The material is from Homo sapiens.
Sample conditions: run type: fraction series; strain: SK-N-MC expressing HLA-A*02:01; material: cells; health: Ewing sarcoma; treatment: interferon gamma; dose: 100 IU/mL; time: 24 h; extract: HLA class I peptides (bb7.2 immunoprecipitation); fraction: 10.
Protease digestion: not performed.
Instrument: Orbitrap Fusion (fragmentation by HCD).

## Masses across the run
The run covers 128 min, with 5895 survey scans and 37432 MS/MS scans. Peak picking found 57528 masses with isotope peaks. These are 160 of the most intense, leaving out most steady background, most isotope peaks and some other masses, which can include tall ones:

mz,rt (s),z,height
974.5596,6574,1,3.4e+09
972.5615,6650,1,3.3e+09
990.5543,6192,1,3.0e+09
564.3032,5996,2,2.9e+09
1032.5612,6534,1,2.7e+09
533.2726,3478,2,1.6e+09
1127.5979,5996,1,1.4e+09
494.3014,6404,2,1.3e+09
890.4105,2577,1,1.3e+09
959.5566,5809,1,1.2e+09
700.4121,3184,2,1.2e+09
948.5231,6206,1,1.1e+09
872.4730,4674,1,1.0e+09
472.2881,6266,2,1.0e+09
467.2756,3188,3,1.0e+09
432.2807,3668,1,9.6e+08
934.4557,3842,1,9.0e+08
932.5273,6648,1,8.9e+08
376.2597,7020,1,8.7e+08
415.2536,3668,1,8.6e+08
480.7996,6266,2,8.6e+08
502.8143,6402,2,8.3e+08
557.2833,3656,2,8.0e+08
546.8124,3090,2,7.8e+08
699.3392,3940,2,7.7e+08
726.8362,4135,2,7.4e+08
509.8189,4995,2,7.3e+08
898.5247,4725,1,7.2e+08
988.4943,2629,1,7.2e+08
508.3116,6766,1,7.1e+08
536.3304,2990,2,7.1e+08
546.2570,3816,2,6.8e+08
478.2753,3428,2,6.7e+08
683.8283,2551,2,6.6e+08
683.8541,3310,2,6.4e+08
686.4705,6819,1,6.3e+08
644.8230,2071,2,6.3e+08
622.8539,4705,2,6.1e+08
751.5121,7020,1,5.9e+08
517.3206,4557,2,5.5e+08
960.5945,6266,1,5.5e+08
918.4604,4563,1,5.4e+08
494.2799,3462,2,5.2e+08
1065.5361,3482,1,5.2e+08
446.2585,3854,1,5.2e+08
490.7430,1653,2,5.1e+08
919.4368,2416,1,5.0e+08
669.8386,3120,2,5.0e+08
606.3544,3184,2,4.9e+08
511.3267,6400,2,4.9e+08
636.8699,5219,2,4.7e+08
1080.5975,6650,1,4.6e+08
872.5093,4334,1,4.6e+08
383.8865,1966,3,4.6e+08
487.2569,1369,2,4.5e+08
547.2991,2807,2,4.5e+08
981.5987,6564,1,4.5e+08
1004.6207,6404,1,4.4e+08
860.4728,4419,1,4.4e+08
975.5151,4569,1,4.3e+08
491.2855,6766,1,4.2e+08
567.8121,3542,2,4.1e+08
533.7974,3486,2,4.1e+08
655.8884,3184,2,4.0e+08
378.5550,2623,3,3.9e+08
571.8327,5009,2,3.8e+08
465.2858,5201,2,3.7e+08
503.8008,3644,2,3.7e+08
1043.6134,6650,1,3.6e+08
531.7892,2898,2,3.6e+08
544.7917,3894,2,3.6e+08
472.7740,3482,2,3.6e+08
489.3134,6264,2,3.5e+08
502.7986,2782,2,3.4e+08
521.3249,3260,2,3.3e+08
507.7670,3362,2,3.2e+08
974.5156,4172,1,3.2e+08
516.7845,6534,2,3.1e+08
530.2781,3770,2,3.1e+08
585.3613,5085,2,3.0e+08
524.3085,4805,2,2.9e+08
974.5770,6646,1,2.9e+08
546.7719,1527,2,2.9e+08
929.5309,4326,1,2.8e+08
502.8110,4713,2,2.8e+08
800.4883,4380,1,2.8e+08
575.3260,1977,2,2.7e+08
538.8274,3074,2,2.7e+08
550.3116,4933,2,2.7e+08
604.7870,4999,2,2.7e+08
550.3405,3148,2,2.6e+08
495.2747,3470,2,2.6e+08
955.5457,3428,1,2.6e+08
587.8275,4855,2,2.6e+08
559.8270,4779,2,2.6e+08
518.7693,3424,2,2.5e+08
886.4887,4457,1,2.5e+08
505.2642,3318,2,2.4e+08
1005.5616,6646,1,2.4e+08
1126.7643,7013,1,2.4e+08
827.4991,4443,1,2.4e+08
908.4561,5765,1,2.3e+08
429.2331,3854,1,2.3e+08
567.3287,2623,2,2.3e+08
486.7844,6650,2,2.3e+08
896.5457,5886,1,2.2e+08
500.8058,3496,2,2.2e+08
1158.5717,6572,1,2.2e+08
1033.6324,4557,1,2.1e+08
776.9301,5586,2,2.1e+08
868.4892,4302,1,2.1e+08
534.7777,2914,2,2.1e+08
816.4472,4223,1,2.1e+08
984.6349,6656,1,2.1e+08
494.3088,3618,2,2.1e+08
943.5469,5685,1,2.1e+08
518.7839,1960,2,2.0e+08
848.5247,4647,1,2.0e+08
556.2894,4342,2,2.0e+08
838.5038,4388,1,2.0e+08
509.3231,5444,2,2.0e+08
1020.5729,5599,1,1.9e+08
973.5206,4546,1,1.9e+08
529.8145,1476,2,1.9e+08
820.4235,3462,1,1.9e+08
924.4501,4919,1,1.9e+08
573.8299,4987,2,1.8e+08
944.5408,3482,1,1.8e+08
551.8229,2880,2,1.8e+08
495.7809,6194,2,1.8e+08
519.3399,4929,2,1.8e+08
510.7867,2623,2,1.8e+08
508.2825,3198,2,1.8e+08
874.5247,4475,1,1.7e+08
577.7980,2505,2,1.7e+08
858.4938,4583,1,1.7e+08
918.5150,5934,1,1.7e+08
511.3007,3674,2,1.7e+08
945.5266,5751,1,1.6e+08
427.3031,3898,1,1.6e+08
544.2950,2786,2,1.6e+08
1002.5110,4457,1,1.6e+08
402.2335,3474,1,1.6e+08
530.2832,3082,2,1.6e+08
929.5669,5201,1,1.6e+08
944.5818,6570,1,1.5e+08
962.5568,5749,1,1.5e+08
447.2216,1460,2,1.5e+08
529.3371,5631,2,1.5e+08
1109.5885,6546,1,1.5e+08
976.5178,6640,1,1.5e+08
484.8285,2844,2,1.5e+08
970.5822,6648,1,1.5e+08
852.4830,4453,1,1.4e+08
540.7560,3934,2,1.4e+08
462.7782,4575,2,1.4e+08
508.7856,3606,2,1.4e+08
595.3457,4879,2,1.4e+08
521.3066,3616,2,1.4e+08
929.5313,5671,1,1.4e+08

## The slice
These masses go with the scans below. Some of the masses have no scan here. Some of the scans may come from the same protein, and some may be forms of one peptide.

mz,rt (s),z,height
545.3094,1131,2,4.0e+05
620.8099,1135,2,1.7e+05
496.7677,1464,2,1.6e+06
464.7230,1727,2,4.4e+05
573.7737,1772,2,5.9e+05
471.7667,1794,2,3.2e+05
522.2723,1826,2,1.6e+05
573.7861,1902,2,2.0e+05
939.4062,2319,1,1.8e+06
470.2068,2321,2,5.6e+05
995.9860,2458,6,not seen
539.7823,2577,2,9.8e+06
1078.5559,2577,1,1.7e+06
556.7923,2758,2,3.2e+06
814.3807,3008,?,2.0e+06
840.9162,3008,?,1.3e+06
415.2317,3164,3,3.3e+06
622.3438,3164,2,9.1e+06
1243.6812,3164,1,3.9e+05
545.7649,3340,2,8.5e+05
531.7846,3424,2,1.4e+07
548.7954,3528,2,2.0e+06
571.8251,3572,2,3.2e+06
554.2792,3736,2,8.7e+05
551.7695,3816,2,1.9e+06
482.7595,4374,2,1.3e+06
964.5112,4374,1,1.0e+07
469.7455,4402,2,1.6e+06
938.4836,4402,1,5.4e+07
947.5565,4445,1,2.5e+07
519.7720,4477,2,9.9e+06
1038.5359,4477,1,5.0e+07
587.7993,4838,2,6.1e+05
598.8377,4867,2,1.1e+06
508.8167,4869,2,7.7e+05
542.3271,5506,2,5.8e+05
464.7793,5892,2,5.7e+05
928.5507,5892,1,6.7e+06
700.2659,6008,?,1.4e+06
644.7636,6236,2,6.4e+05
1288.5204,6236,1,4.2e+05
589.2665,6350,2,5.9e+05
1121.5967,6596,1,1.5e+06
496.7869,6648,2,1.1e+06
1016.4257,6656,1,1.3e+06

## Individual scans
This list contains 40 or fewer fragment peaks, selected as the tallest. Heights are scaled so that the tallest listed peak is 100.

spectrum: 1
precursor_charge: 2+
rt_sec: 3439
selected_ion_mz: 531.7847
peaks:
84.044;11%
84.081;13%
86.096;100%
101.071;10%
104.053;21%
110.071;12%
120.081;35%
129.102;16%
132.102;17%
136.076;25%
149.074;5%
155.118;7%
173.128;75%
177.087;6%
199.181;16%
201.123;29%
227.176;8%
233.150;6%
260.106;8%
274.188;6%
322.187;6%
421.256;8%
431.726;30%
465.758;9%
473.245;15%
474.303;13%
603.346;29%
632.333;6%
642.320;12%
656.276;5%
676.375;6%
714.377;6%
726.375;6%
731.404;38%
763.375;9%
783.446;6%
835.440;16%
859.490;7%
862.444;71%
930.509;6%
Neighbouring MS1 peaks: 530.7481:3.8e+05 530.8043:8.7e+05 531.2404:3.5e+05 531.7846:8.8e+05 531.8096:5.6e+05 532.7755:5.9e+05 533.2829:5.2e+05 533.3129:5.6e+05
Fragment ions:
y2 +RV: 274.188
y4 +SI: 474.303
y5 +E: 603.346
y6 +Q: 731.404
y7 +M: 862.444
y7++: 431.726
b2 +SI: 201.123
b8++: 473.245
y6-NH3: 714.377
a2: 173.128
internal MQ: 260.106
immonium E-H2O: 84.044
immonium L/I: 86.096
immonium Q: 101.071
immonium M: 104.053
Peptide candidates:
* SIMQESIRV (0.99)
From: WASH complex subunit 5 (WASHC5, Q12768)

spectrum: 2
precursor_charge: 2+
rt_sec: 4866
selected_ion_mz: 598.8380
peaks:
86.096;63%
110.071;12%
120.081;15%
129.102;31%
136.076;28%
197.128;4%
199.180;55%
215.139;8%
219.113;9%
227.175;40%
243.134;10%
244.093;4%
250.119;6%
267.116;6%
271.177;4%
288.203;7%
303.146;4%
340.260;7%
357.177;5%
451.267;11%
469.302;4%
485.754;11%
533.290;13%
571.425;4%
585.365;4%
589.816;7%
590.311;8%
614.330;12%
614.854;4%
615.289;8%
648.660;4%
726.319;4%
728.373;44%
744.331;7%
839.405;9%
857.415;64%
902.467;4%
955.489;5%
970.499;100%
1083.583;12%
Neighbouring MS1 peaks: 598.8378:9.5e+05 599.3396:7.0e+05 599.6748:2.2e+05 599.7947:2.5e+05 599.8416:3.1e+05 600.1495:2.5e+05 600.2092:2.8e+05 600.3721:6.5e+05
Fragment ions:
y2 +RL: 288.203
y3 +Y: 451.267
y4 +Y: 614.330
y5 +N: 728.373
y6 +E: 857.415
y7 +L: 970.499
y7++: 485.754
y8 +L: 1083.583
b2 +LL: 227.175
b3 +L: 340.260
b4 +E: 469.302
b8++: 533.290
y2-NH3: 271.177
y6-H2O: 839.405
a2: 199.180
internal LE-CO: 215.139
internal LE: 243.134
internal EN: 244.093
internal LEN: 357.177
immonium L/I: 86.096
immonium Y: 136.076
Peptide candidates:
* LLLENYYRL (0.99)
From: Magnesium transporter MRS2 homolog, mitochondrial (MRS2, Q9HD23)

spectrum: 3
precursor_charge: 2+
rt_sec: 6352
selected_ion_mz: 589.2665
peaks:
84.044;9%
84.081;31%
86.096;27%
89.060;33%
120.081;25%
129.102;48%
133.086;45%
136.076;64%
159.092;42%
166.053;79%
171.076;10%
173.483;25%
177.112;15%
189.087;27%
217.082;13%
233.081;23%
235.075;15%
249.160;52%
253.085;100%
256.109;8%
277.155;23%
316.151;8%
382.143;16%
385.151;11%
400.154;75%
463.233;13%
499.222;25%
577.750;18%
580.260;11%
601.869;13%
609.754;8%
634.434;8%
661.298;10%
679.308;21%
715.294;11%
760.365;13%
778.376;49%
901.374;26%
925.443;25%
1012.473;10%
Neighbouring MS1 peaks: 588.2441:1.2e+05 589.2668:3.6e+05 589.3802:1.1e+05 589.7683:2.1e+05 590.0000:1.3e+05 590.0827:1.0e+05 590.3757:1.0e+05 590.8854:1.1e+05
Fragment ions:
y1 +M(ox): 166.053
y2 +S: 253.085
y3 +F: 400.154
y4 +V: 499.222
y6 +SE: 715.294
y7 +W: 901.374
b2 +YL: 277.155
b3 +W: 463.233
b5 +SE: 679.308
b6 +V: 778.376
b7 +F: 925.443
b8 +S: 1012.473
y2-CH4SO: 189.087
y2-H2O: 235.075
y3-H2O: 382.143
b5-H2O: 661.298
b6-H2O: 760.365
a2: 249.160
prec-H2O++: 580.260
internal SE: 217.082
internal SEV: 316.151
immonium E-H2O: 84.044
immonium L/I: 86.096
immonium F: 120.081
immonium Y: 136.076
immonium W: 159.092
Peptide candidates:
* YLWSEVFSM(ox) (0.99)
From: Neurolysin, mitochondrial (NLN, Q9BYT8)

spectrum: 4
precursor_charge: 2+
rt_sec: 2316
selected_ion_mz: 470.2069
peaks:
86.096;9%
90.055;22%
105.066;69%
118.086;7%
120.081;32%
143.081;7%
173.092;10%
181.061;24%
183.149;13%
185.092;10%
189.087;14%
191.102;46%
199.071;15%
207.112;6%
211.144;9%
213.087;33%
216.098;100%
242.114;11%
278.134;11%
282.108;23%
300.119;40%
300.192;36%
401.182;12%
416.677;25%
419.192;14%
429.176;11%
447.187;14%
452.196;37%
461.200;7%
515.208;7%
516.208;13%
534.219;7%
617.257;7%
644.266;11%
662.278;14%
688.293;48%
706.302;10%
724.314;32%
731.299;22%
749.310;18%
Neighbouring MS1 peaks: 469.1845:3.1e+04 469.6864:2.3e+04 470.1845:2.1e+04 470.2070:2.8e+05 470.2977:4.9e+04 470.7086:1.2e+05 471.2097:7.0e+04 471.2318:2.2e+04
Fragment ions:
y1 +A: 90.055
y2 +T: 191.102
y3 +S: 278.134
y7: 724.314
b2 +SQ: 216.098
b5 +PDS: 515.208
b6 +F: 662.278
b7 +S: 749.310
y2-H2O: 173.092
y7-H2O: 706.302
b2-NH3: 199.071
b6-H2O: 644.266
b7-H2O: 731.299
prec-H2O++: 461.200
internal PD-CO: 185.092
internal ST: 189.087
internal PD: 213.087
internal PDS-H2O: 282.108
internal PDS: 300.119
internal PDSF: 447.187
internal PDSFS: 534.219
immonium F: 120.081
Peptide candidates:
* SQPDSFSTA (0.99)
From: Rho guanine nucleotide exchange factor 10 (ARHGEF10, O15013)

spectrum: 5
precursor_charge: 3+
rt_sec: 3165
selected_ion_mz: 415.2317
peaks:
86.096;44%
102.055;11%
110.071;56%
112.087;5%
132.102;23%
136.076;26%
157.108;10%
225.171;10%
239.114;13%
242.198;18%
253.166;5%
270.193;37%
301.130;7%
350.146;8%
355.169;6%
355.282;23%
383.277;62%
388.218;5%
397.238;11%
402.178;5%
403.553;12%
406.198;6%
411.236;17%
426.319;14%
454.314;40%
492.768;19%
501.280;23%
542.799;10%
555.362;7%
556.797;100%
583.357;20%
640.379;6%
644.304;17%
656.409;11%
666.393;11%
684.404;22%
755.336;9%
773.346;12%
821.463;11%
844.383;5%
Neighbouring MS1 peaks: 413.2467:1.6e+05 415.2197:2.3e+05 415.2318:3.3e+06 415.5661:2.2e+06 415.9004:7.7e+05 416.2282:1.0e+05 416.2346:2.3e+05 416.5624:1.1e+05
Fragment ions:
y1 +L: 132.102
b2 +RL: 270.193
b3 +L: 383.277
b4 +A: 454.314
b5 +E: 583.357
b6 +T: 684.404
b7 +H: 821.463
b7++: 411.236
b8++ +Y: 492.768
b9++ +Q: 556.797
y3-NH3: 406.198
y5-NH3: 644.304
y6-NH3: 773.346
y7-NH3: 844.383
b2-NH3: 253.166
b6-H2O: 666.393
a2: 242.198
a3: 355.282
a4: 426.319
a5: 555.362
a6: 656.409
internal TH: 239.114
internal HY: 301.130
internal THY: 402.178
immonium L/I: 86.096
immonium E: 102.055
immonium H: 110.071
immonium R-NH3: 112.087
immonium Y: 136.076
Peptide candidates:
* RLLAETHYQL (0.99)
From: Nuclear autoantigenic sperm protein (NASP, P49321)

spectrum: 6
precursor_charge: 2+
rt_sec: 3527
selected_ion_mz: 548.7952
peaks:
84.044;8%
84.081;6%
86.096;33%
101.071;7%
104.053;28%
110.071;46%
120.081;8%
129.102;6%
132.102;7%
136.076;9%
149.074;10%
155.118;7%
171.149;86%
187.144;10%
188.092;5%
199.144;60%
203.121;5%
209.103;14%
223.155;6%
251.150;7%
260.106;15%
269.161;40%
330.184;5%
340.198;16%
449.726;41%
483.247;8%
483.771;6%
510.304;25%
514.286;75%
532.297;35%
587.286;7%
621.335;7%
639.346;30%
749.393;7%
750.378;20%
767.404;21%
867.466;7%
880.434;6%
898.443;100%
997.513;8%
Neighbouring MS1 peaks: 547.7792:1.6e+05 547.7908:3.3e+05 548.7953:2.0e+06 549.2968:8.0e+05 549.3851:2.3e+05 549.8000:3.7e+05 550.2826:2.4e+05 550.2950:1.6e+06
Fragment ions:
y1 +I: 132.102
y2 +H: 269.161
y3 +A: 340.198
y5 +GL: 510.304
y6 +E: 639.346
y7 +Q: 767.404
y8 +M: 898.443
y8++: 449.726
y9 +V: 997.513
b2 +VV: 199.144
b3 +M: 330.184
b5 +QE: 587.286
b9++: 483.247
y2-H2O: 251.150
y6-H2O: 621.335
y7-H2O: 749.393
y7-NH3: 750.378
y8-H2O: 880.434
a2: 171.149
internal AH: 209.103
internal MQ: 260.106
immonium E-H2O: 84.044
immonium L/I: 86.096
immonium Q: 101.071
immonium M: 104.053
immonium H: 110.071
Peptide candidates:
* VVMQEGLAHI (0.99)
From: Protein pelota homolog (PELO, Q9BRX2)

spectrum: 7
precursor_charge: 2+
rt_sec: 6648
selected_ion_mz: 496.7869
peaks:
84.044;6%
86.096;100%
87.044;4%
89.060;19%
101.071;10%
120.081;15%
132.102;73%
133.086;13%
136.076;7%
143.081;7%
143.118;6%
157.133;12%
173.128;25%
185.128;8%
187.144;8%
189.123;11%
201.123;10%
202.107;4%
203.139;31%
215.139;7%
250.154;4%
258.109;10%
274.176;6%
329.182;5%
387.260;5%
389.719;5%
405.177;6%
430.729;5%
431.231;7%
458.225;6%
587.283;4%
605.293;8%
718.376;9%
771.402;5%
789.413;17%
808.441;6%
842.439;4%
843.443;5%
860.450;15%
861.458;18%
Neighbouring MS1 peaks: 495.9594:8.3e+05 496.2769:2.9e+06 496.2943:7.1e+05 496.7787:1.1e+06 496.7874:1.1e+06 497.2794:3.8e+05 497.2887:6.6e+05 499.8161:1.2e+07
Fragment ions:
y1 +L: 132.102
y2 +A: 203.139
y3 +A: 274.176
y4 +L: 387.260
b2 +SL: 201.123
y2-H2O: 185.128
a2: 173.128
internal AA: 143.081
immonium E-H2O: 84.044
immonium L/I: 86.096
immonium Y: 136.076
Peptide candidates:
* SLYELLAAL (0.90)

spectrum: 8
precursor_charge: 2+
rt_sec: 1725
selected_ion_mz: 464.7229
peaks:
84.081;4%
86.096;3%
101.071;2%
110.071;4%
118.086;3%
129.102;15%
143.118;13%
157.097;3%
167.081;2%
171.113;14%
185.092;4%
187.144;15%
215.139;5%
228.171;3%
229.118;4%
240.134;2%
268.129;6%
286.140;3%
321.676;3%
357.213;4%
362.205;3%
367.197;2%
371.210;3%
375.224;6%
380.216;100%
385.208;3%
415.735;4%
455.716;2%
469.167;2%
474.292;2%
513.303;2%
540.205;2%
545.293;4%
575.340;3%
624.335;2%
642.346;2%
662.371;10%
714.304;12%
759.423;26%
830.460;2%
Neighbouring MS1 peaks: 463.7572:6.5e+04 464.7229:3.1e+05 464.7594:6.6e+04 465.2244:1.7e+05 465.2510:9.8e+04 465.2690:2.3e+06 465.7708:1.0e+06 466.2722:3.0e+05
Fragment ions:
y1 +V: 118.086
y7: 714.304
b2 +TL: 215.139
y2-H2O: 157.097
a2: 187.144
prec-H2O++: 455.716
immonium L/I: 86.096
immonium H: 110.071
Peptide candidates:
* TLSDEHAGV (0.50)
* LDANDNAPV (0.05)
Different peptides fit this precursor.
From: Ragulator complex protein LAMTOR5 (LAMTOR5, O43504), if the peptide is right
Likely co-fragmented peptide: VAPSTVKEV, charge 2, m/z 465.27; its peaks: b2 171.113, y3 375.224, y4 474.292, y5 575.340, y6 662.371, y7 759.423, y8 830.460

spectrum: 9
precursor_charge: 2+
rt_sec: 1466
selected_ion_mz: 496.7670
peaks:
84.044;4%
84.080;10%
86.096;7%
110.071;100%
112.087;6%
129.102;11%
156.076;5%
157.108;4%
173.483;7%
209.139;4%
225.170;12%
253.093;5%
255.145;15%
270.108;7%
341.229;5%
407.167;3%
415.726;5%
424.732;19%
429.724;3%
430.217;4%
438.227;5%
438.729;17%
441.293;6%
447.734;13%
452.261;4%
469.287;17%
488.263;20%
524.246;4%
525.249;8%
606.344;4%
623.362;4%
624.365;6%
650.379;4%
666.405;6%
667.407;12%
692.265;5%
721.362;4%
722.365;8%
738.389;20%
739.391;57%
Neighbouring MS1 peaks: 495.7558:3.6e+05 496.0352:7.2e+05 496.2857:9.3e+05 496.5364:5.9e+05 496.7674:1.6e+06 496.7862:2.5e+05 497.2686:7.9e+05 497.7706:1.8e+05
Fragment ions:
y2 +HV: 255.145
y5 +PGD: 524.246
b3 +RIA: 341.229
b4 +Q: 469.287
b6 +PG: 623.362
b7 +D: 738.389
b8++ +H: 438.227
b4-NH3: 452.261
b7-NH3: 721.362
a4: 441.293
internal DH: 253.093
internal PGD: 270.108
internal PGDH: 407.167
immonium Q-NH3: 84.044
immonium L/I: 86.096
immonium H: 110.071
immonium R-NH3: 112.087
Peptide candidates:
* RIAQPGDHV (0.99)
From: DNA replication licensing factor MCM7 (MCM7, P33993)

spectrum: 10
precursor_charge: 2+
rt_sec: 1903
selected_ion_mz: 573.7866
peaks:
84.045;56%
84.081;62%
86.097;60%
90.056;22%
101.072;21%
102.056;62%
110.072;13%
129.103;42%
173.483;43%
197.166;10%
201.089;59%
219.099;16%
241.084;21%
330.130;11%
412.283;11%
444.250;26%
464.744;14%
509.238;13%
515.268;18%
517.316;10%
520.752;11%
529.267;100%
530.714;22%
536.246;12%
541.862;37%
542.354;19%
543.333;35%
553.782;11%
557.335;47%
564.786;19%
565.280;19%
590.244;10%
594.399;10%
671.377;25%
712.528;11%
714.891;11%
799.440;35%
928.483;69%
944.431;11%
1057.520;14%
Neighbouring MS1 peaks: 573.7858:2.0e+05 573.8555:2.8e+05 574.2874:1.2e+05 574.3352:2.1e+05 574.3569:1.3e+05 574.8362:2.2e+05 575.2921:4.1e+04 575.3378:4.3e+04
Fragment ions:
y1 +A: 90.056
y2 +E: 219.099
y5 +NQE: 590.244
b4: 444.250
b5 +I: 557.335
b6 +N: 671.377
b7 +Q: 799.440
b8 +E: 928.483
b8++: 464.744
b9 +E: 1057.520
b9++: 529.267
y2-H2O: 201.089
y3-H2O: 330.130
b9-NH3++: 520.752
prec-H2O++: 564.786
prec-NH3++: 565.280
immonium E-H2O: 84.045
immonium K-NH3: 84.081
immonium L/I: 86.097
immonium Q: 101.072
immonium E: 102.056
Peptide candidates:
* KLSDINQEEA (0.99)
From: Beta-alanine-activating enzyme (AASDH, Q4L235)

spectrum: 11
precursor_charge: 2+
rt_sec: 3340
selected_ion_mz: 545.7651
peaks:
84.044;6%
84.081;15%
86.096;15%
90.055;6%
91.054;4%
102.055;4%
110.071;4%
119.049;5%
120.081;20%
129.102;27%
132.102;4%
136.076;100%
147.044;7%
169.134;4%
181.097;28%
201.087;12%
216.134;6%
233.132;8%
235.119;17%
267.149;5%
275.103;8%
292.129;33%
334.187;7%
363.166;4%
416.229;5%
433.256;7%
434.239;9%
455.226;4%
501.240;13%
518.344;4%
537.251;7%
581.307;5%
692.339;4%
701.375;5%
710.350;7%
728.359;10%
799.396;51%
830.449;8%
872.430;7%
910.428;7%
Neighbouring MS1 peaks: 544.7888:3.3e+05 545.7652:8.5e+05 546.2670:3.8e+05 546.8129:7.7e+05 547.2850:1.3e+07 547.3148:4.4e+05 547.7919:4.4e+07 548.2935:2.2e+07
Fragment ions:
y1 +A: 90.055
y6: 728.359
y7 +A: 799.396
b2 +YQ: 292.129
b3 +A: 363.166
b7: 872.430
b8++ +E: 501.240
y2-H2O: 201.087
y6-H2O: 710.350
y8-NH3: 910.428
y8-H2O++: 455.226
b2-NH3: 275.103
prec-NH3++: 537.251
internal SK: 216.134
internal ASKF: 434.239
immonium E-H2O: 84.044
immonium K-NH3: 84.081
immonium E: 102.055
immonium F: 120.081
immonium Y: 136.076
Peptide candidates:
* YQASKFFEA (0.99)
From: Putative RNA polymerase II subunit B1 CTD phosphatase RPAP2 (RPAP2, Q8IXW5)

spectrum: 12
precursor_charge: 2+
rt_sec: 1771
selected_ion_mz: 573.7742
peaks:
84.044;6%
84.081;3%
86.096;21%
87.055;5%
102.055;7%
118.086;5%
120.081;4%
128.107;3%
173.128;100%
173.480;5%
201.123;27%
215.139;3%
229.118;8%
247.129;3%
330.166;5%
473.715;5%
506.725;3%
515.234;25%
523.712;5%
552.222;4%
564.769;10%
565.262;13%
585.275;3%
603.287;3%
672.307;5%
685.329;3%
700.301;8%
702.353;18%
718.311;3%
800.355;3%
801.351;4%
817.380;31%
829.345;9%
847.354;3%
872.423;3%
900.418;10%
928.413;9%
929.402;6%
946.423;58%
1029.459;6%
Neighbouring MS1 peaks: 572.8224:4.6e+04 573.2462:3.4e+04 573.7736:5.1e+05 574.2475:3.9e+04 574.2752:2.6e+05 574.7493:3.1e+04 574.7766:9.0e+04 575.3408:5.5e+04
Fragment ions:
y1 +V: 118.086
y2 +E: 247.129
y6: 702.353
y7 +D: 817.380
y8 +E: 946.423
y8++: 473.715
b2 +SL: 201.123
b3 +E: 330.166
b8: 900.418
b9 +E: 1029.459
b9++: 515.234
y2-H2O: 229.118
y6-NH3: 685.329
y7-NH3: 800.355
y8-H2O: 928.413
y8-NH3: 929.402
b9-NH3++: 506.725
a2: 173.128
a8: 872.423
prec-H2O++: 564.769
prec-NH3++: 565.262
immonium E-H2O: 84.044
immonium L/I: 86.096
immonium N: 87.055
immonium E: 102.055
Peptide candidates:
* SLEDGRNQEV (0.99)
From: Pseudouridylate synthase PUS7L (PUS7L, Q9H0K6)

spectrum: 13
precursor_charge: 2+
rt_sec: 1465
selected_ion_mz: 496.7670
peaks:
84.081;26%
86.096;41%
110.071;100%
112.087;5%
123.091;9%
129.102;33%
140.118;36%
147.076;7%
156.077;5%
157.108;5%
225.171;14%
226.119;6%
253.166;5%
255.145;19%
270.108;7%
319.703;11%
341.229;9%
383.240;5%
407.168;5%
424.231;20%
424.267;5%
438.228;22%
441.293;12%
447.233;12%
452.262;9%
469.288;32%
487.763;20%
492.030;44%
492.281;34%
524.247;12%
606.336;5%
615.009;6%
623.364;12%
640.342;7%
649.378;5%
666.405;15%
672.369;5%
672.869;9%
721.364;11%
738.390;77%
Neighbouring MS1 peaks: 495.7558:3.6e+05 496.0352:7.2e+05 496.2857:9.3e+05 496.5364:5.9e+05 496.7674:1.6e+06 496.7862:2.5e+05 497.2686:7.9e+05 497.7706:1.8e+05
The same precursor as scan 9 and at about the same time. Shared peaks include scan 9's b3, b4, b6, b7, b8++, y2 and y5.
Fragment ions:
y2 +HV: 255.145
y5 +PGD: 524.247
b3 +RIA: 341.229
b4 +Q: 469.288
b6 +PG: 623.364
b7 +D: 738.390
b8++ +H: 438.228
b2-NH3: 253.166
b4-NH3: 452.262
b6-NH3: 606.336
b7-NH3: 721.364
a4: 441.293
prec-H2O++: 487.763
internal QP: 226.119
internal PGD: 270.108
internal PGDH: 407.168
immonium L/I: 86.096
immonium H: 110.071
immonium R-NH3: 112.087
Peptide candidates:
* RIAQPGDHV (0.99)
From: DNA replication licensing factor MCM7 (MCM7, P33993)

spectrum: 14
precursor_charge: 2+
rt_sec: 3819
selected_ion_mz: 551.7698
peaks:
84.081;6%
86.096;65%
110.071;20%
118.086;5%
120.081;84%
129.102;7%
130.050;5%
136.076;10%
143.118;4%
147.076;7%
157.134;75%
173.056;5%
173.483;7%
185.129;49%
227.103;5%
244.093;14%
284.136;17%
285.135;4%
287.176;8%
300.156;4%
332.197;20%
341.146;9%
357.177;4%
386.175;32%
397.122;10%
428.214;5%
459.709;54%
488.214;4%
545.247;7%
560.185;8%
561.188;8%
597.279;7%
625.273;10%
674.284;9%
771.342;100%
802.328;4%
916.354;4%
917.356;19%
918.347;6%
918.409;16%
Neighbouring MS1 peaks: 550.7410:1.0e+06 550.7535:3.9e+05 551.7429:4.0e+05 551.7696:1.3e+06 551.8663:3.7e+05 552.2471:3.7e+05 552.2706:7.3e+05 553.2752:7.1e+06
Fragment ions:
y1 +Q: 147.076
y2 +H: 284.136
y4 +NF: 545.247
y5 +E: 674.284
y6 +P: 771.342
y6++: 386.175
y7 +F: 918.409
y7++: 459.709
b2 +AL: 185.129
b3 +F: 332.197
y1-NH3: 130.050
a2: 157.134
internal PE: 227.103
internal EN: 244.093
internal FH: 285.135
internal PEN: 341.146
internal FPEN: 488.214
internal PENFH: 625.273
immonium L/I: 86.096
immonium H: 110.071
immonium F: 120.081
Peptide candidates:
* ALFPENFHQ (0.99)
From: COMM domain-containing protein 9 (COMMD9, Q9P000)

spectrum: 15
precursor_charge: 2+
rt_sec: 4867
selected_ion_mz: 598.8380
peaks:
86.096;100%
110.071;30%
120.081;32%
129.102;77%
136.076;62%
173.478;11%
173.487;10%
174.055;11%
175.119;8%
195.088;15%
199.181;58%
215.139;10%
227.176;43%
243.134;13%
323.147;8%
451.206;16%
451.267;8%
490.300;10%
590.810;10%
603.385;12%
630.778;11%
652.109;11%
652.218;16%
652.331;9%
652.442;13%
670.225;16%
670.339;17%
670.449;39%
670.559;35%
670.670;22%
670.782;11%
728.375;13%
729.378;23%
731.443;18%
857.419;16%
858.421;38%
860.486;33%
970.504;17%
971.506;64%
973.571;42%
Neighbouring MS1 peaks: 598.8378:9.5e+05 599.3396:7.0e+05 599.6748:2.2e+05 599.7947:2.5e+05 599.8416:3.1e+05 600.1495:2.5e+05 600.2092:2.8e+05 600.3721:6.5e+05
The same precursor as scan 2 and at about the same time. The peaks in common include that scan's b2, y3, y5, y6 and y7.
Fragment ions:
y3 +YRL: 451.267
y5 +NY: 728.375
y6 +E: 857.419
y7 +L: 970.504
b2 +LL: 227.176
b6-NH3: 729.378
a2: 199.181
immonium L/I: 86.096
immonium Y: 136.076
Peptide candidates:
* LLLENYYRL (0.99)
From: Magnesium transporter MRS2 homolog, mitochondrial (MRS2, Q9HD23)

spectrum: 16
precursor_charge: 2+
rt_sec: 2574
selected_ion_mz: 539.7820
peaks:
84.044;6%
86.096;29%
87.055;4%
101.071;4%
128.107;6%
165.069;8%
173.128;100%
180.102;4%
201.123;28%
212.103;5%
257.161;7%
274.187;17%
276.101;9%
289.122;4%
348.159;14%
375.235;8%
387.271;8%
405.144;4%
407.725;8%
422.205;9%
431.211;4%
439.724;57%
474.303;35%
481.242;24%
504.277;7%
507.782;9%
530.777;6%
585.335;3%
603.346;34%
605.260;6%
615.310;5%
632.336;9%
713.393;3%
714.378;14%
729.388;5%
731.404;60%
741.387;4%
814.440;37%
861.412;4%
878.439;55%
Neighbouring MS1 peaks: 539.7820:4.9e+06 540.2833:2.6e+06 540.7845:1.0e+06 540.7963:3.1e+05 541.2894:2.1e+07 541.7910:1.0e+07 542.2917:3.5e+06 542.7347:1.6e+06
Relative to scan 1, the neutral mass is about 15.99 Da heavier. Shared peaks include scan 1's b2, y2, y4, y5 and y6. Moved by the same mass, divided by the ion's charge: that scan's b8++ to 481.242, y7 to 878.439, y7++ to 439.724.
Fragment ions:
y2 +RV: 274.187
y3 +I: 387.271
y4 +S: 474.303
y5 +E: 603.346
y6 +Q: 731.404
y7 +M(ox): 878.439
y7++: 439.724
b2 +SI: 201.123
b3 +M(ox): 348.159
b5 +QE: 605.260
b8++ +SIR: 481.242
y2-NH3: 257.161
y5-H2O: 585.335
y6-H2O: 713.393
y6-NH3: 714.378
y7-CH4SO: 814.440
y7-NH3: 861.412
y7-CH4SO++: 407.725
y7-NH3++: 431.211
a2: 173.128
prec-CH4SO++: 507.782
prec-H2O++: 530.777
internal M(ox)Q: 276.101
internal M(ox)QE: 405.144
immonium E-H2O: 84.044
immonium L/I: 86.096
immonium Q: 101.071
Peptide candidates:
* SIM(ox)QESIRV (0.99)
From: WASH complex subunit 5 (WASHC5, Q12768)

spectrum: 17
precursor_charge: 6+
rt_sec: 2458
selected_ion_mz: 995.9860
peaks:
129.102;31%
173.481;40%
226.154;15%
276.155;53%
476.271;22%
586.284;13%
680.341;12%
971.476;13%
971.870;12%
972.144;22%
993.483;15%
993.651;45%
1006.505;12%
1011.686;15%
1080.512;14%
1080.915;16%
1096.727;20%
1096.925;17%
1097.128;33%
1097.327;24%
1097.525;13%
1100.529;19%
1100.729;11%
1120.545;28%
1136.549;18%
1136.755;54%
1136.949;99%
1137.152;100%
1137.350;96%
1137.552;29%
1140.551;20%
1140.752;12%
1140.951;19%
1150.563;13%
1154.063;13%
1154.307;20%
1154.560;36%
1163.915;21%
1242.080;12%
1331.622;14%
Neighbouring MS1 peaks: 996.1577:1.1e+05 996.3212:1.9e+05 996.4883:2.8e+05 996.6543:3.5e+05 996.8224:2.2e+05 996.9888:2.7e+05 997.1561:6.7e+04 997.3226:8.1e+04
Fragment ions: none made
Peptide candidates: unassigned

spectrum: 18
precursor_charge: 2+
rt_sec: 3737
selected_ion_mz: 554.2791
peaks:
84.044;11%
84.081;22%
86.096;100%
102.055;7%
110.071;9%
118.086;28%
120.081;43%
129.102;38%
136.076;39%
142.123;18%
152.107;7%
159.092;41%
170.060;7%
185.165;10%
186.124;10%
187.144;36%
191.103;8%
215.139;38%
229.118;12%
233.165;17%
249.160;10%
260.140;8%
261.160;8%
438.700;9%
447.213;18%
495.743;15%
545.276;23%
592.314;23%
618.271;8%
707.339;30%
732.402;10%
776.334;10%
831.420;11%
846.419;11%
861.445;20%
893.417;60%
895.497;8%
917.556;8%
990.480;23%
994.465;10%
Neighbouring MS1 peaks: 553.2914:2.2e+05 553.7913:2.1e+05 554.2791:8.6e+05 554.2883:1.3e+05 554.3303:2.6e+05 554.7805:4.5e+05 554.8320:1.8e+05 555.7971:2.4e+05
Fragment ions:
y1 +V: 118.086
y6: 592.314
y7 +D: 707.339
y8 +W: 893.417
y8++: 447.213
y9 +T: 994.465
b2 +LT: 215.139
b9: 990.480
b9++: 495.743
y8-NH3++: 438.700
a2: 187.144
prec-H2O++: 545.276
internal GK: 186.124
immonium K-NH3: 84.081
immonium L/I: 86.096
immonium W: 159.092
Peptide candidates:
* LTWDGKMSAV (0.99)
From: Ubiquitin carboxyl-terminal hydrolase 36 (USP36, Q9P275)

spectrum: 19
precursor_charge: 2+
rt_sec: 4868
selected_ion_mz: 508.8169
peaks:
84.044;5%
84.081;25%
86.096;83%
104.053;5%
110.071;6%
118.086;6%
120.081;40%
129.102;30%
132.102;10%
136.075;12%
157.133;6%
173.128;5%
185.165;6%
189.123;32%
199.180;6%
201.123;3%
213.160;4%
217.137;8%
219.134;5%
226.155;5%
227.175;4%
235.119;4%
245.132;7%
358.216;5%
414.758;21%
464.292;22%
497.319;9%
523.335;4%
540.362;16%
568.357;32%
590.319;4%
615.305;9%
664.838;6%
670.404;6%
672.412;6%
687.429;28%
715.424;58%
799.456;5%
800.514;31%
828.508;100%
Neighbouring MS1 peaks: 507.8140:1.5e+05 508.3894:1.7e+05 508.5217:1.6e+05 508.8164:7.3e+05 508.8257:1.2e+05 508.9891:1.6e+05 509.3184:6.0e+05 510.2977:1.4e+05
Fragment ions:
y2 +VA: 189.123
b4: 497.319
b5 +A: 568.357
b6 +F: 715.424
b6++: 358.216
b7 +I: 828.508
b7++: 414.758
b8++ +V: 464.292
a5: 540.362
a6: 687.429
a7: 800.514
internal IV-CO: 185.165
internal LL-CO: 199.180
internal IV: 213.160
internal LL: 227.175
immonium L/I: 86.096
immonium F: 120.081
Peptide candidates:
* RLLNAFIVA (0.99)
From: Centromere protein L (CENPL, Q8N0S6)

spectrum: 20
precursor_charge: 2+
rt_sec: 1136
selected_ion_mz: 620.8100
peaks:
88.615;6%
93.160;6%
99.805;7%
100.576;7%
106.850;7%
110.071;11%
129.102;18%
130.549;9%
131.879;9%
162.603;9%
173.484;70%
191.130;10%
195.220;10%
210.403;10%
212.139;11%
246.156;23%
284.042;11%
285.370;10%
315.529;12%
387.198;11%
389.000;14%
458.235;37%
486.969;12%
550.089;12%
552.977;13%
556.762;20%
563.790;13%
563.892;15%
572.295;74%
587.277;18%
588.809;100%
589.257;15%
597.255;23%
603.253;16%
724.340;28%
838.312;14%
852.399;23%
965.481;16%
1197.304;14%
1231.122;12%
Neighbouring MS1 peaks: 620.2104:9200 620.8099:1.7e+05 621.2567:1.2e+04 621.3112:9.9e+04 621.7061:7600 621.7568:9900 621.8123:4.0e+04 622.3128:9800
Fragment ions:
y2 +RA: 246.156
y4 +PD: 458.235
y5 +E: 587.277
y6 +H: 724.340
y7 +Q: 852.399
y8 +L: 965.481
y9++ +M(ox): 556.762
b2-CH4SO: 212.139
prec-CH4SO++: 588.809
immonium H: 110.071
Peptide candidates:
* KM(ox)LQHEPDRA (0.99)
From: Protein pelota homolog (PELO, Q9BRX2)

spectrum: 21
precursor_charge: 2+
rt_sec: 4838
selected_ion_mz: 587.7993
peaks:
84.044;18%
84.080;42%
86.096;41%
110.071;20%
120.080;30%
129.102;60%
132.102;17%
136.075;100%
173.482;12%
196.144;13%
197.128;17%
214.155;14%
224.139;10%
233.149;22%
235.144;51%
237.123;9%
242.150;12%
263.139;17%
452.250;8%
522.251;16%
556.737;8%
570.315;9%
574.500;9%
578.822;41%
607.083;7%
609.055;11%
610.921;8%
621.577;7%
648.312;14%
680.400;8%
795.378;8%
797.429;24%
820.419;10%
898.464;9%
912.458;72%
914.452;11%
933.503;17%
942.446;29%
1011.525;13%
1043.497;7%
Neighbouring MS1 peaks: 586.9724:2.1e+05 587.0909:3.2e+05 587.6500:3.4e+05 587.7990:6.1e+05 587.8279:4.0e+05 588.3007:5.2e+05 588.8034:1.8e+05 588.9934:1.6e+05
Fragment ions:
y1 +L: 132.102
y2 +T: 233.149
y6: 797.429
y7 +D: 912.458
y8 +V: 1011.525
b2 +YV: 263.139
b5 +DNR: 648.312
b6 +F: 795.378
b7 +F: 942.446
b8 +T: 1043.497
b8++: 522.251
a2: 235.144
a7: 914.452
immonium L/I: 86.096
immonium F: 120.080
immonium Y: 136.075
Peptide candidates:
* YVDNRFFTL (0.99)
From: NBPF family member NBPF9 (NBPF9, P0DPF3) (or a close relative)

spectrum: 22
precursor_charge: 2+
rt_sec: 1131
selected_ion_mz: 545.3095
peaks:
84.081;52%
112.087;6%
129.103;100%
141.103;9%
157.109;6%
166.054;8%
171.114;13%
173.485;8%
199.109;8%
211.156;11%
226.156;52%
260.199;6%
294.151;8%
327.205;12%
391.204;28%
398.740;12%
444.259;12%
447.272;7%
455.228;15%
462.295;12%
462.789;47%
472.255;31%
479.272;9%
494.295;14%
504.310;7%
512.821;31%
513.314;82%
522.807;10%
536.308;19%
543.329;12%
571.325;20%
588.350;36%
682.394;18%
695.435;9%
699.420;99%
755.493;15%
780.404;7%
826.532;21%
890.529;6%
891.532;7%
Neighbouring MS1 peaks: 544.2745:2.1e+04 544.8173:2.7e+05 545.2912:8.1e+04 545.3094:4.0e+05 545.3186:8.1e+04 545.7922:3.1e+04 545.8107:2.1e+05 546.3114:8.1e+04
Fragment ions:
y1 +M(ox): 166.054
y2 +K: 294.151
y3 +P: 391.204
b4: 472.255
b5 +V: 571.325
b6 +K: 699.420
b7++ +P: 398.740
b8++ +K: 462.789
y3-CH4SO: 327.205
b4-NH3: 455.228
b6-NH3: 682.394
a4: 444.259
a5: 543.329
prec-CH4SO++: 513.314
prec-H2O++: 536.308
immonium K-NH3: 84.081
immonium R-NH3: 112.087
Peptide candidates:
* RVSEVKPKM(ox) (0.99)
From: DNA replication licensing factor MCM7 (MCM7, P33993)

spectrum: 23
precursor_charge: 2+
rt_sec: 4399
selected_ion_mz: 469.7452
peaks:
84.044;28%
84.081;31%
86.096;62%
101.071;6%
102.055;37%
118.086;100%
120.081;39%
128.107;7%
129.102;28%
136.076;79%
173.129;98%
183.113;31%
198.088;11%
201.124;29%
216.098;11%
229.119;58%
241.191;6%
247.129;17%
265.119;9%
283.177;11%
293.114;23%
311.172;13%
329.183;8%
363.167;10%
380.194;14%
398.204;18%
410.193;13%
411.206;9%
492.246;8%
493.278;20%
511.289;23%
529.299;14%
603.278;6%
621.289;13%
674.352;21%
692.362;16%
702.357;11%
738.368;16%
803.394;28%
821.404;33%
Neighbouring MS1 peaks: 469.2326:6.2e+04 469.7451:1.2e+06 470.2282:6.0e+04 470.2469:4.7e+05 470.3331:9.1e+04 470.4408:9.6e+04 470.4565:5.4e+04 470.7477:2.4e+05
Fragment ions:
y1 +V: 118.086
y2 +E: 247.129
y3 +Y: 410.193
y7: 738.368
b2 +SI: 201.124
b6: 529.299
b7 +Y: 692.362
b8 +E: 821.404
y2-H2O: 229.119
b2-H2O: 183.113
b5-H2O: 398.204
b6-H2O: 511.289
b7-H2O: 674.352
b8-H2O: 803.394
a2: 173.129
internal GGT-H2O: 198.088
internal GGT: 216.098
internal YE-CO: 265.119
internal YE: 293.114
internal IGGT: 329.183
immonium E-H2O: 84.044
immonium L/I: 86.096
immonium E: 102.055
immonium Y: 136.076
Peptide candidates:
* SIGGTLYEV (0.95)
From: S1 RNA-binding domain-containing protein 1 (SRBD1, Q8N5C6)

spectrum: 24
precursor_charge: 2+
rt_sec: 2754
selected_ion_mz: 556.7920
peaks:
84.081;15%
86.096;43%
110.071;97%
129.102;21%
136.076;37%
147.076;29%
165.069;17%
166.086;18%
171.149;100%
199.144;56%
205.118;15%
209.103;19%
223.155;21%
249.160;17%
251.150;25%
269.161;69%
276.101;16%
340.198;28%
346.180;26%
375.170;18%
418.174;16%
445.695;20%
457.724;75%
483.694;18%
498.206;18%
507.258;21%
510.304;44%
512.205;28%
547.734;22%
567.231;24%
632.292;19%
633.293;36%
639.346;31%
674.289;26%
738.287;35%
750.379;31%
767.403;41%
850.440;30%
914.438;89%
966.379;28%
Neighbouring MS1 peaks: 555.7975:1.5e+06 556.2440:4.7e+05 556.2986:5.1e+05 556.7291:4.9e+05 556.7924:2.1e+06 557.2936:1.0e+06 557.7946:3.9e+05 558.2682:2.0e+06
Relative to scan 6, this peptide measures about 15.99 Da heavier. Recurring here: that scan's b2, y2, y3, y5, y6 and y7. Shifted by that mass, divided by the ion's charge: scan 6's b3 to 346.180, y8 to 914.438, y8++ to 457.724.
Fragment ions:
y2 +HI: 269.161
y3 +A: 340.198
y5 +GL: 510.304
y6 +E: 639.346
y7 +Q: 767.403
y8 +M(ox): 914.438
y8++: 457.724
y9++ +V: 507.258
b2 +VV: 199.144
b3 +M(ox): 346.180
y2-H2O: 251.150
y7-NH3: 750.379
y8-CH4SO: 850.440
a2: 171.149
internal AH: 209.103
internal M(ox)Q: 276.101
internal VM(ox)Q: 375.170
immonium L/I: 86.096
immonium H: 110.071
Peptide candidates:
* VVM(ox)QEGLAHI (0.99)
From: Protein pelota homolog (PELO, Q9BRX2)

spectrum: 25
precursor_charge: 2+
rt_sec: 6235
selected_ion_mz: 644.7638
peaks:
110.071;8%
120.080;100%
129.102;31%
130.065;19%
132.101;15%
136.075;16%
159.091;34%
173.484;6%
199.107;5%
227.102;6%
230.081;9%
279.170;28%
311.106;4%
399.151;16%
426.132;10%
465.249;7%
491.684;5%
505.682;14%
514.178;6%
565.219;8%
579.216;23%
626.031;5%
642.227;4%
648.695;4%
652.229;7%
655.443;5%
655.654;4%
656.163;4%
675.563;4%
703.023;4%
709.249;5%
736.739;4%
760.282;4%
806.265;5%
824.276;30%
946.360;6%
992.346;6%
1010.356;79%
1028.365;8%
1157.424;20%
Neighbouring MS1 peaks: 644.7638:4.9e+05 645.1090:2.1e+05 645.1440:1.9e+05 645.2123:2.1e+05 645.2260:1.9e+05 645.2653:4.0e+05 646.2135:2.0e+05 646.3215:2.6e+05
Fragment ions:
y1 +L: 132.101
y2 +F: 279.170
y3 +W: 465.249
b2 +YM(ox): 311.106
b3 +D: 426.132
b5 +PE: 652.229
b6 +G: 709.249
b7 +D: 824.276
b8 +W: 1010.356
b9 +F: 1157.424
b7-CH4SO: 760.282
b7-H2O: 806.265
b8-CH4SO: 946.360
b8-H2O: 992.346
internal PE-CO: 199.107
internal PE: 227.102
internal DPEG: 399.151
immonium F: 120.080
immonium Y: 136.075
immonium W: 159.091
Peptide candidates:
* YM(ox)DPEGDWFL (0.99)
From: Sodium-coupled neutral amino acid transporter 5 (SLC38A5, Q8WUX1)

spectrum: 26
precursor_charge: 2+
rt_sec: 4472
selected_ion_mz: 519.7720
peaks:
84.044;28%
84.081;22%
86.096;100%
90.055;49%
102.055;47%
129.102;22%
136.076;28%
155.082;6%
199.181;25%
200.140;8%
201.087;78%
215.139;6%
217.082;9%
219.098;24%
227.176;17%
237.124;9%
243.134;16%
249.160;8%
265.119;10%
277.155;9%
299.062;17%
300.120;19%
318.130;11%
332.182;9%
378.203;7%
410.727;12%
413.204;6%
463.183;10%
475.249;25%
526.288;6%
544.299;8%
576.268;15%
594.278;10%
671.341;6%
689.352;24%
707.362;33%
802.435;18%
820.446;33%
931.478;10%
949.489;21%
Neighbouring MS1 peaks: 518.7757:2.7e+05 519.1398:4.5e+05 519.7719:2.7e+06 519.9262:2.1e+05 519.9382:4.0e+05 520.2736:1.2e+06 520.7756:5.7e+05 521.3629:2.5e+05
Fragment ions:
y1 +A: 90.055
y2 +E: 219.098
y3 +L: 332.182
b2 +LL: 227.176
b5 +SET: 544.299
b6 +Y: 707.362
b7 +L: 820.446
b8 +E: 949.489
y2-H2O: 201.087
b5-H2O: 526.288
b6-H2O: 689.352
b7-H2O: 802.435
b8-H2O: 931.478
a2: 199.181
internal LE-CO: 215.139
internal SE: 217.082
internal TY-CO: 237.124
internal LE: 243.134
internal YL-CO: 249.160
internal TY: 265.119
internal YL: 277.155
internal SET-H2O: 300.120
internal SET: 318.130
internal TYL: 378.203
immonium E-H2O: 84.044
immonium L/I: 86.096
immonium E: 102.055
immonium Y: 136.076
Peptide candidates:
* LLSETYLEA (0.95)
* TYLISELEA (0.05)
Different peptides fit this precursor.
From: DNA replication licensing factor MCM7 (MCM7, P33993)

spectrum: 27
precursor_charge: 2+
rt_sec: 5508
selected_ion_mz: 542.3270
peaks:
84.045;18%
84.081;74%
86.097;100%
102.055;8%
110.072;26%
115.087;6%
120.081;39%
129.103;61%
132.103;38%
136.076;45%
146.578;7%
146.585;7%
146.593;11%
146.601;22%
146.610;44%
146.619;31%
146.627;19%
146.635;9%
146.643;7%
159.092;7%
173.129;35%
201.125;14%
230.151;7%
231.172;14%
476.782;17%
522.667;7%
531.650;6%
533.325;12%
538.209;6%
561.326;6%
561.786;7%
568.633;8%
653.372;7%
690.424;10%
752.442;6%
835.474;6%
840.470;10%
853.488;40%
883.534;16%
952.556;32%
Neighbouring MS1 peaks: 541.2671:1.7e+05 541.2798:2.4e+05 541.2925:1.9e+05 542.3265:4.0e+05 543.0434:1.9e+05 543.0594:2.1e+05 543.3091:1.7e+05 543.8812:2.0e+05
Fragment ions:
y1 +L: 132.103
y2 +V: 231.172
y7: 883.534
b2 +SL: 201.125
b6: 690.424
b7 +Y: 853.488
b8 +V: 952.556
b8++: 476.782
b7-H2O: 835.474
a2: 173.129
prec-H2O++: 533.325
internal TK: 230.151
immonium K-NH3: 84.081
immonium L/I: 86.097
immonium F: 120.081
immonium Y: 136.076
Peptide candidates:
* SLTKFLYVL (0.99)
From: Elongator complex protein 4 (ELP4, Q96EB1)

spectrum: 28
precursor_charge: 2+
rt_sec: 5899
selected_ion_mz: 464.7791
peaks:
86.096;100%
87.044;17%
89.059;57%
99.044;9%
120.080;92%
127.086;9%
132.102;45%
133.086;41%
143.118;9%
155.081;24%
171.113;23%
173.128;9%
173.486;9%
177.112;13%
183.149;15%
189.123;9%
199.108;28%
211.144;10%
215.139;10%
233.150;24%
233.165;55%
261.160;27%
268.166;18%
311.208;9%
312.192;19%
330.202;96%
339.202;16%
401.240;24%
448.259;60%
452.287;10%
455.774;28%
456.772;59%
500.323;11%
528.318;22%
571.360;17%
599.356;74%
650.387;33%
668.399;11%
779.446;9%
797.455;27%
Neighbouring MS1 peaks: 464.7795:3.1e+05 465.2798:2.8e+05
Fragment ions:
y1 +L: 132.102
y2 +T: 233.150
y3 +P: 330.202
y4 +A: 401.240
y7 +GPL: 668.399
b2 +FL: 261.160
b5 +GPL: 528.318
b6 +A: 599.356
b8 +PT: 797.455
y2-H2O: 215.139
y3-H2O: 312.192
y7-H2O: 650.387
b8-H2O: 779.446
a2: 233.165
a5: 500.323
a6: 571.360
prec-H2O++: 455.774
internal GP-CO: 127.086
internal LG-CO: 143.118
internal GP: 155.081
internal LG: 171.113
internal PL-CO: 183.149
internal PT: 199.108
internal PL: 211.144
internal LGP: 268.166
internal GPLA: 339.202
immonium L/I: 86.096
immonium F: 120.080
Peptide candidates:
* FLGPLAPTL (0.99)
From: E3 SUMO-protein ligase PIAS3 (PIAS3, Q9Y6X2)

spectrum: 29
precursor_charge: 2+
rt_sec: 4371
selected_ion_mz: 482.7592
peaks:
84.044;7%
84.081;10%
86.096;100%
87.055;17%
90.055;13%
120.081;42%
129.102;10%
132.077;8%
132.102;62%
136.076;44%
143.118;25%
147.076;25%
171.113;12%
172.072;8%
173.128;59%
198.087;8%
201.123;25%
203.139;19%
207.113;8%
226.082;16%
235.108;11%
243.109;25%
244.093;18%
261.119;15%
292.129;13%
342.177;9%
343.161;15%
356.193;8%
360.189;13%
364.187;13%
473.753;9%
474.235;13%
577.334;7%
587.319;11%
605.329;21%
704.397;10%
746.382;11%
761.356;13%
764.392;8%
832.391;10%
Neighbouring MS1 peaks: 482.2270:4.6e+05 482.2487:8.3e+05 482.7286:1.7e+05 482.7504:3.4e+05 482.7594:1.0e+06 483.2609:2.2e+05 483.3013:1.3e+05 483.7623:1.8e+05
Fragment ions:
y1 +A: 90.055
y2 +G: 147.076
y3 +N: 261.119
y4 +V: 360.189
y8: 764.392
b2 +SL: 201.123
b3 +Y: 364.187
b6 +AGL: 605.329
b7 +V: 704.397
y3-H2O: 243.109
y3-NH3: 244.093
y4-H2O: 342.177
y4-NH3: 343.161
b5-H2O: 474.235
b6-H2O: 587.319
a2: 173.128
a6: 577.334
prec-H2O++: 473.753
internal GL-CO: 143.118
internal GL: 171.113
internal NG: 172.072
internal YA-CO: 207.113
internal YA: 235.108
internal YAG: 292.129
immonium L/I: 86.096
immonium N: 87.055
immonium Y: 136.076
Peptide candidates:
* SLYAGLVNGA (0.99)
From: Rho guanine nucleotide exchange factor 10 (ARHGEF10, O15013)

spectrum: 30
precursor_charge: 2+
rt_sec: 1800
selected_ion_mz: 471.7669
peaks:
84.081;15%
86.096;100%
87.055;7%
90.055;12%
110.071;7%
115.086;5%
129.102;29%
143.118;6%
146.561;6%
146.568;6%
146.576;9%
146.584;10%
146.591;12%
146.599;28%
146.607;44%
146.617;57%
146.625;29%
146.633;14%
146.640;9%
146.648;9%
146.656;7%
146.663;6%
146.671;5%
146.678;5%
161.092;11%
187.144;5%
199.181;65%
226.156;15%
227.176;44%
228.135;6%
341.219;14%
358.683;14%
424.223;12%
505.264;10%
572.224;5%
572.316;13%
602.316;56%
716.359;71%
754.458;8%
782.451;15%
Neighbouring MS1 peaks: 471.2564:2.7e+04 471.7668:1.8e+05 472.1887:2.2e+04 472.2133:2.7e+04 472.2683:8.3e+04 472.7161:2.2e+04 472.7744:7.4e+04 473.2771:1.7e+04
Fragment ions:
y1 +A: 90.055
y5: 505.264
y6 +P: 602.316
y7 +N: 716.359
y7++: 358.683
b2 +LL: 227.176
b3 +N: 341.219
a2: 199.181
internal PK: 226.156
internal LN: 228.135
immonium K-NH3: 84.081
immonium L/I: 86.096
immonium N: 87.055
Peptide candidates:
* LLNPKTEGA (0.95)
From: Ubiquitin carboxyl-terminal hydrolase 36 (USP36, Q9P275)

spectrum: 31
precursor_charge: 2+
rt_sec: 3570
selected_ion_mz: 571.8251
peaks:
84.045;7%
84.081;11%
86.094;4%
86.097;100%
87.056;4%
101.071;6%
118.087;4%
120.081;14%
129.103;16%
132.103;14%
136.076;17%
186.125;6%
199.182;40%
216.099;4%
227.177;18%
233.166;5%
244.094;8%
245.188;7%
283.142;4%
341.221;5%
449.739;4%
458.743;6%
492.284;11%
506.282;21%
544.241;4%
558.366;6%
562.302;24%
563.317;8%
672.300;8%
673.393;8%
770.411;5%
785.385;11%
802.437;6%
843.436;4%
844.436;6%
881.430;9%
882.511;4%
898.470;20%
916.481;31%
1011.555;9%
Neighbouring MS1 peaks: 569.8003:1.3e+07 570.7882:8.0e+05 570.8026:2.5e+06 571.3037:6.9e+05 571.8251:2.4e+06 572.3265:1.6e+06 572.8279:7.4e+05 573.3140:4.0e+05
Fragment ions:
y1 +L: 132.103
y2 +L: 245.188
y5 +GKQ: 558.366
y6 +D: 673.393
y7 +E: 802.437
y8 +N: 916.481
y8++: 458.743
b2 +LL: 227.177
b3 +N: 341.221
b7: 770.411
b8 +Q: 898.470
b8++: 449.739
b9 +L: 1011.555
b9++: 506.282
a2: 199.182
prec-NH3++: 563.317
internal GK: 186.125
internal NE-CO: 216.099
internal NE: 244.094
immonium E-H2O: 84.045
immonium K-NH3: 84.081
immonium L/I: 86.097
immonium N: 87.056
immonium Q: 101.071
Peptide candidates:
* LLNEDGKQLL (0.99)
From: WASH complex subunit 5 (WASHC5, Q12768)

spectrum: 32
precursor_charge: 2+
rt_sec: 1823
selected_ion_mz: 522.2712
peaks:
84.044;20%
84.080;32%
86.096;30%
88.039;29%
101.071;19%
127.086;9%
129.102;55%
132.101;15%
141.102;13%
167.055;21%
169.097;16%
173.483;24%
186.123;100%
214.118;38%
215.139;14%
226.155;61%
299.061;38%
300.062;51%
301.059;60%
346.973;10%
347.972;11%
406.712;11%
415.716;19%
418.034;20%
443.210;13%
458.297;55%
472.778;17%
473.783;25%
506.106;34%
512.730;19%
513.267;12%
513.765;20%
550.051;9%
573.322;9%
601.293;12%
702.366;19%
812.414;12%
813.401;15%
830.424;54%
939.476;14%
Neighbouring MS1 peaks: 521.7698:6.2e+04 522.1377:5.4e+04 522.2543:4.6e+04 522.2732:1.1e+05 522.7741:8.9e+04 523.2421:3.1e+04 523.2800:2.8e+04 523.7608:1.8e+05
Fragment ions:
y1 +L: 132.101
y4 +PKT: 458.297
y5 +D: 573.322
y6 +E: 702.366
y7 +Q: 830.424
y7++: 415.716
b2 +NV: 214.118
y2-H2O: 215.139
y7-H2O: 812.414
y7-NH3: 813.401
y7-H2O++: 406.712
a2: 186.123
prec-H2O++: 513.267
internal PK: 226.155
immonium E-H2O: 84.044
immonium K-NH3: 84.080
immonium L/I: 86.096
immonium D: 88.039
immonium Q: 101.071
Peptide candidates:
* NVQEDPKTL (0.99)
From: Zinc finger C3H1 domain-containing protein (ZFC3H1, O60293)

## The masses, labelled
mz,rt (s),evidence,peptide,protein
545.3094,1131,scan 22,RVSEVKPKM(ox),MCM7
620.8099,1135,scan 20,KM(ox)LQHEPDRA,PELO
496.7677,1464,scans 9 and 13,RIAQPGDHV,MCM7
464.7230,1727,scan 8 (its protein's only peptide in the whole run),TLSDEHAGV (uncertain),"LAMTOR5, if the peptide is right (rests on one peptide)"
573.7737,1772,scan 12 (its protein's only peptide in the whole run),SLEDGRNQEV,PUS7L (rests on one peptide)
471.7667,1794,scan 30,LLNPKTEGA,USP36
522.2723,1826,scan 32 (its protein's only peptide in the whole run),NVQEDPKTL,ZFC3H1 (rests on one peptide)
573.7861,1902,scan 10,KLSDINQEEA,AASDH
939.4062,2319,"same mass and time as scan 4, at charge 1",SQPDSFSTA,ARHGEF10
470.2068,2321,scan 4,SQPDSFSTA,ARHGEF10
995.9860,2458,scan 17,unknown,-
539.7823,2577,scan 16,SIM(ox)QESIRV,WASHC5
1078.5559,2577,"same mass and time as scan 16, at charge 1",SIM(ox)QESIRV,WASHC5
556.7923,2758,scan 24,VVM(ox)QEGLAHI,PELO
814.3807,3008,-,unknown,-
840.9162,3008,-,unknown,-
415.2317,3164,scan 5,RLLAETHYQL,NASP
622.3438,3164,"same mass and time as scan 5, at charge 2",RLLAETHYQL,NASP
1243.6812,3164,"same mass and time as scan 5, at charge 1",RLLAETHYQL,NASP
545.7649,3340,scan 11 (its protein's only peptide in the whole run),YQASKFFEA,RPAP2 (rests on one peptide)
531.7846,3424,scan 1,SIMQESIRV,WASHC5
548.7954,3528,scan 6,VVMQEGLAHI,PELO
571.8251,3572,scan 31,LLNEDGKQLL,WASHC5
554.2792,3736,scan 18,LTWDGKMSAV,USP36
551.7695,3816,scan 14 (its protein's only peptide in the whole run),ALFPENFHQ,COMMD9 (rests on one peptide)
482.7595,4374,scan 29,SLYAGLVNGA,ARHGEF10
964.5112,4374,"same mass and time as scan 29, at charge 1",SLYAGLVNGA,ARHGEF10
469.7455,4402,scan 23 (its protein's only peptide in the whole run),SIGGTLYEV,SRBD1 (rests on one peptide)
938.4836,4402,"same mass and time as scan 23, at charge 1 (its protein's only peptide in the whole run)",SIGGTLYEV,SRBD1 (rests on one peptide)
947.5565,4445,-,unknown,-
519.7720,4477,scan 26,LLSETYLEA,MCM7
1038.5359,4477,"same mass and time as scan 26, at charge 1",LLSETYLEA,MCM7
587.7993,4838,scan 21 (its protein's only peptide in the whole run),YVDNRFFTL,NBPF9 (or a close relative) (rests on one peptide)
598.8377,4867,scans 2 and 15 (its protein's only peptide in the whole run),LLLENYYRL,MRS2 (rests on one peptide)
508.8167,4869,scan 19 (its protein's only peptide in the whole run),RLLNAFIVA,CENPL (rests on one peptide)
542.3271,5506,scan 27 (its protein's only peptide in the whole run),SLTKFLYVL,ELP4 (rests on one peptide)
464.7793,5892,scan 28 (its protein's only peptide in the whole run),FLGPLAPTL,PIAS3 (rests on one peptide)
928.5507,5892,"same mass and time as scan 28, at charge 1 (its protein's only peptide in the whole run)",FLGPLAPTL,PIAS3 (rests on one peptide)
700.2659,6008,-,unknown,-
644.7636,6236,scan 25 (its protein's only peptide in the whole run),YM(ox)DPEGDWFL,SLC38A5 (rests on one peptide)
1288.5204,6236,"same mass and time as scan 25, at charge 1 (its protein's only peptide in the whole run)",YM(ox)DPEGDWFL,SLC38A5 (rests on one peptide)
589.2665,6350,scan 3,YLWSEVFSM(ox),NLN
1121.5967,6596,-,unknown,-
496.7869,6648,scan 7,SLYELLAAL,-
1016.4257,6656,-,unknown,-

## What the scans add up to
- Scans 1, 16 and 31: 2 peptides of WASH complex subunit 5 (WASHC5, Q12768). These scans cover residues 130-139 and 566-574 of its 1159 residues.
- Scans 4 and 29: 2 peptides of Rho guanine nucleotide exchange factor 10 (ARHGEF10, O15013). These scans cover residues 911-919 and 1034-1043 of its 1369 residues.
- Scans 6, 20 and 24: 2 peptides of Protein pelota homolog (PELO, Q9BRX2). These scans cover residues 140-149 and 283-292 of its 385 residues.
- Scans 9, 13, 22 and 26: 3 peptides of DNA replication licensing factor MCM7 (MCM7, P33993). These scans cover residues 169-177, 263-271 and 292-300 of its 719 residues.
- Scans 18 and 30: 2 peptides of Ubiquitin carboxyl-terminal hydrolase 36 (USP36, Q9P275). These scans cover residues 62-70 and 1043-1052 of its 1123 residues.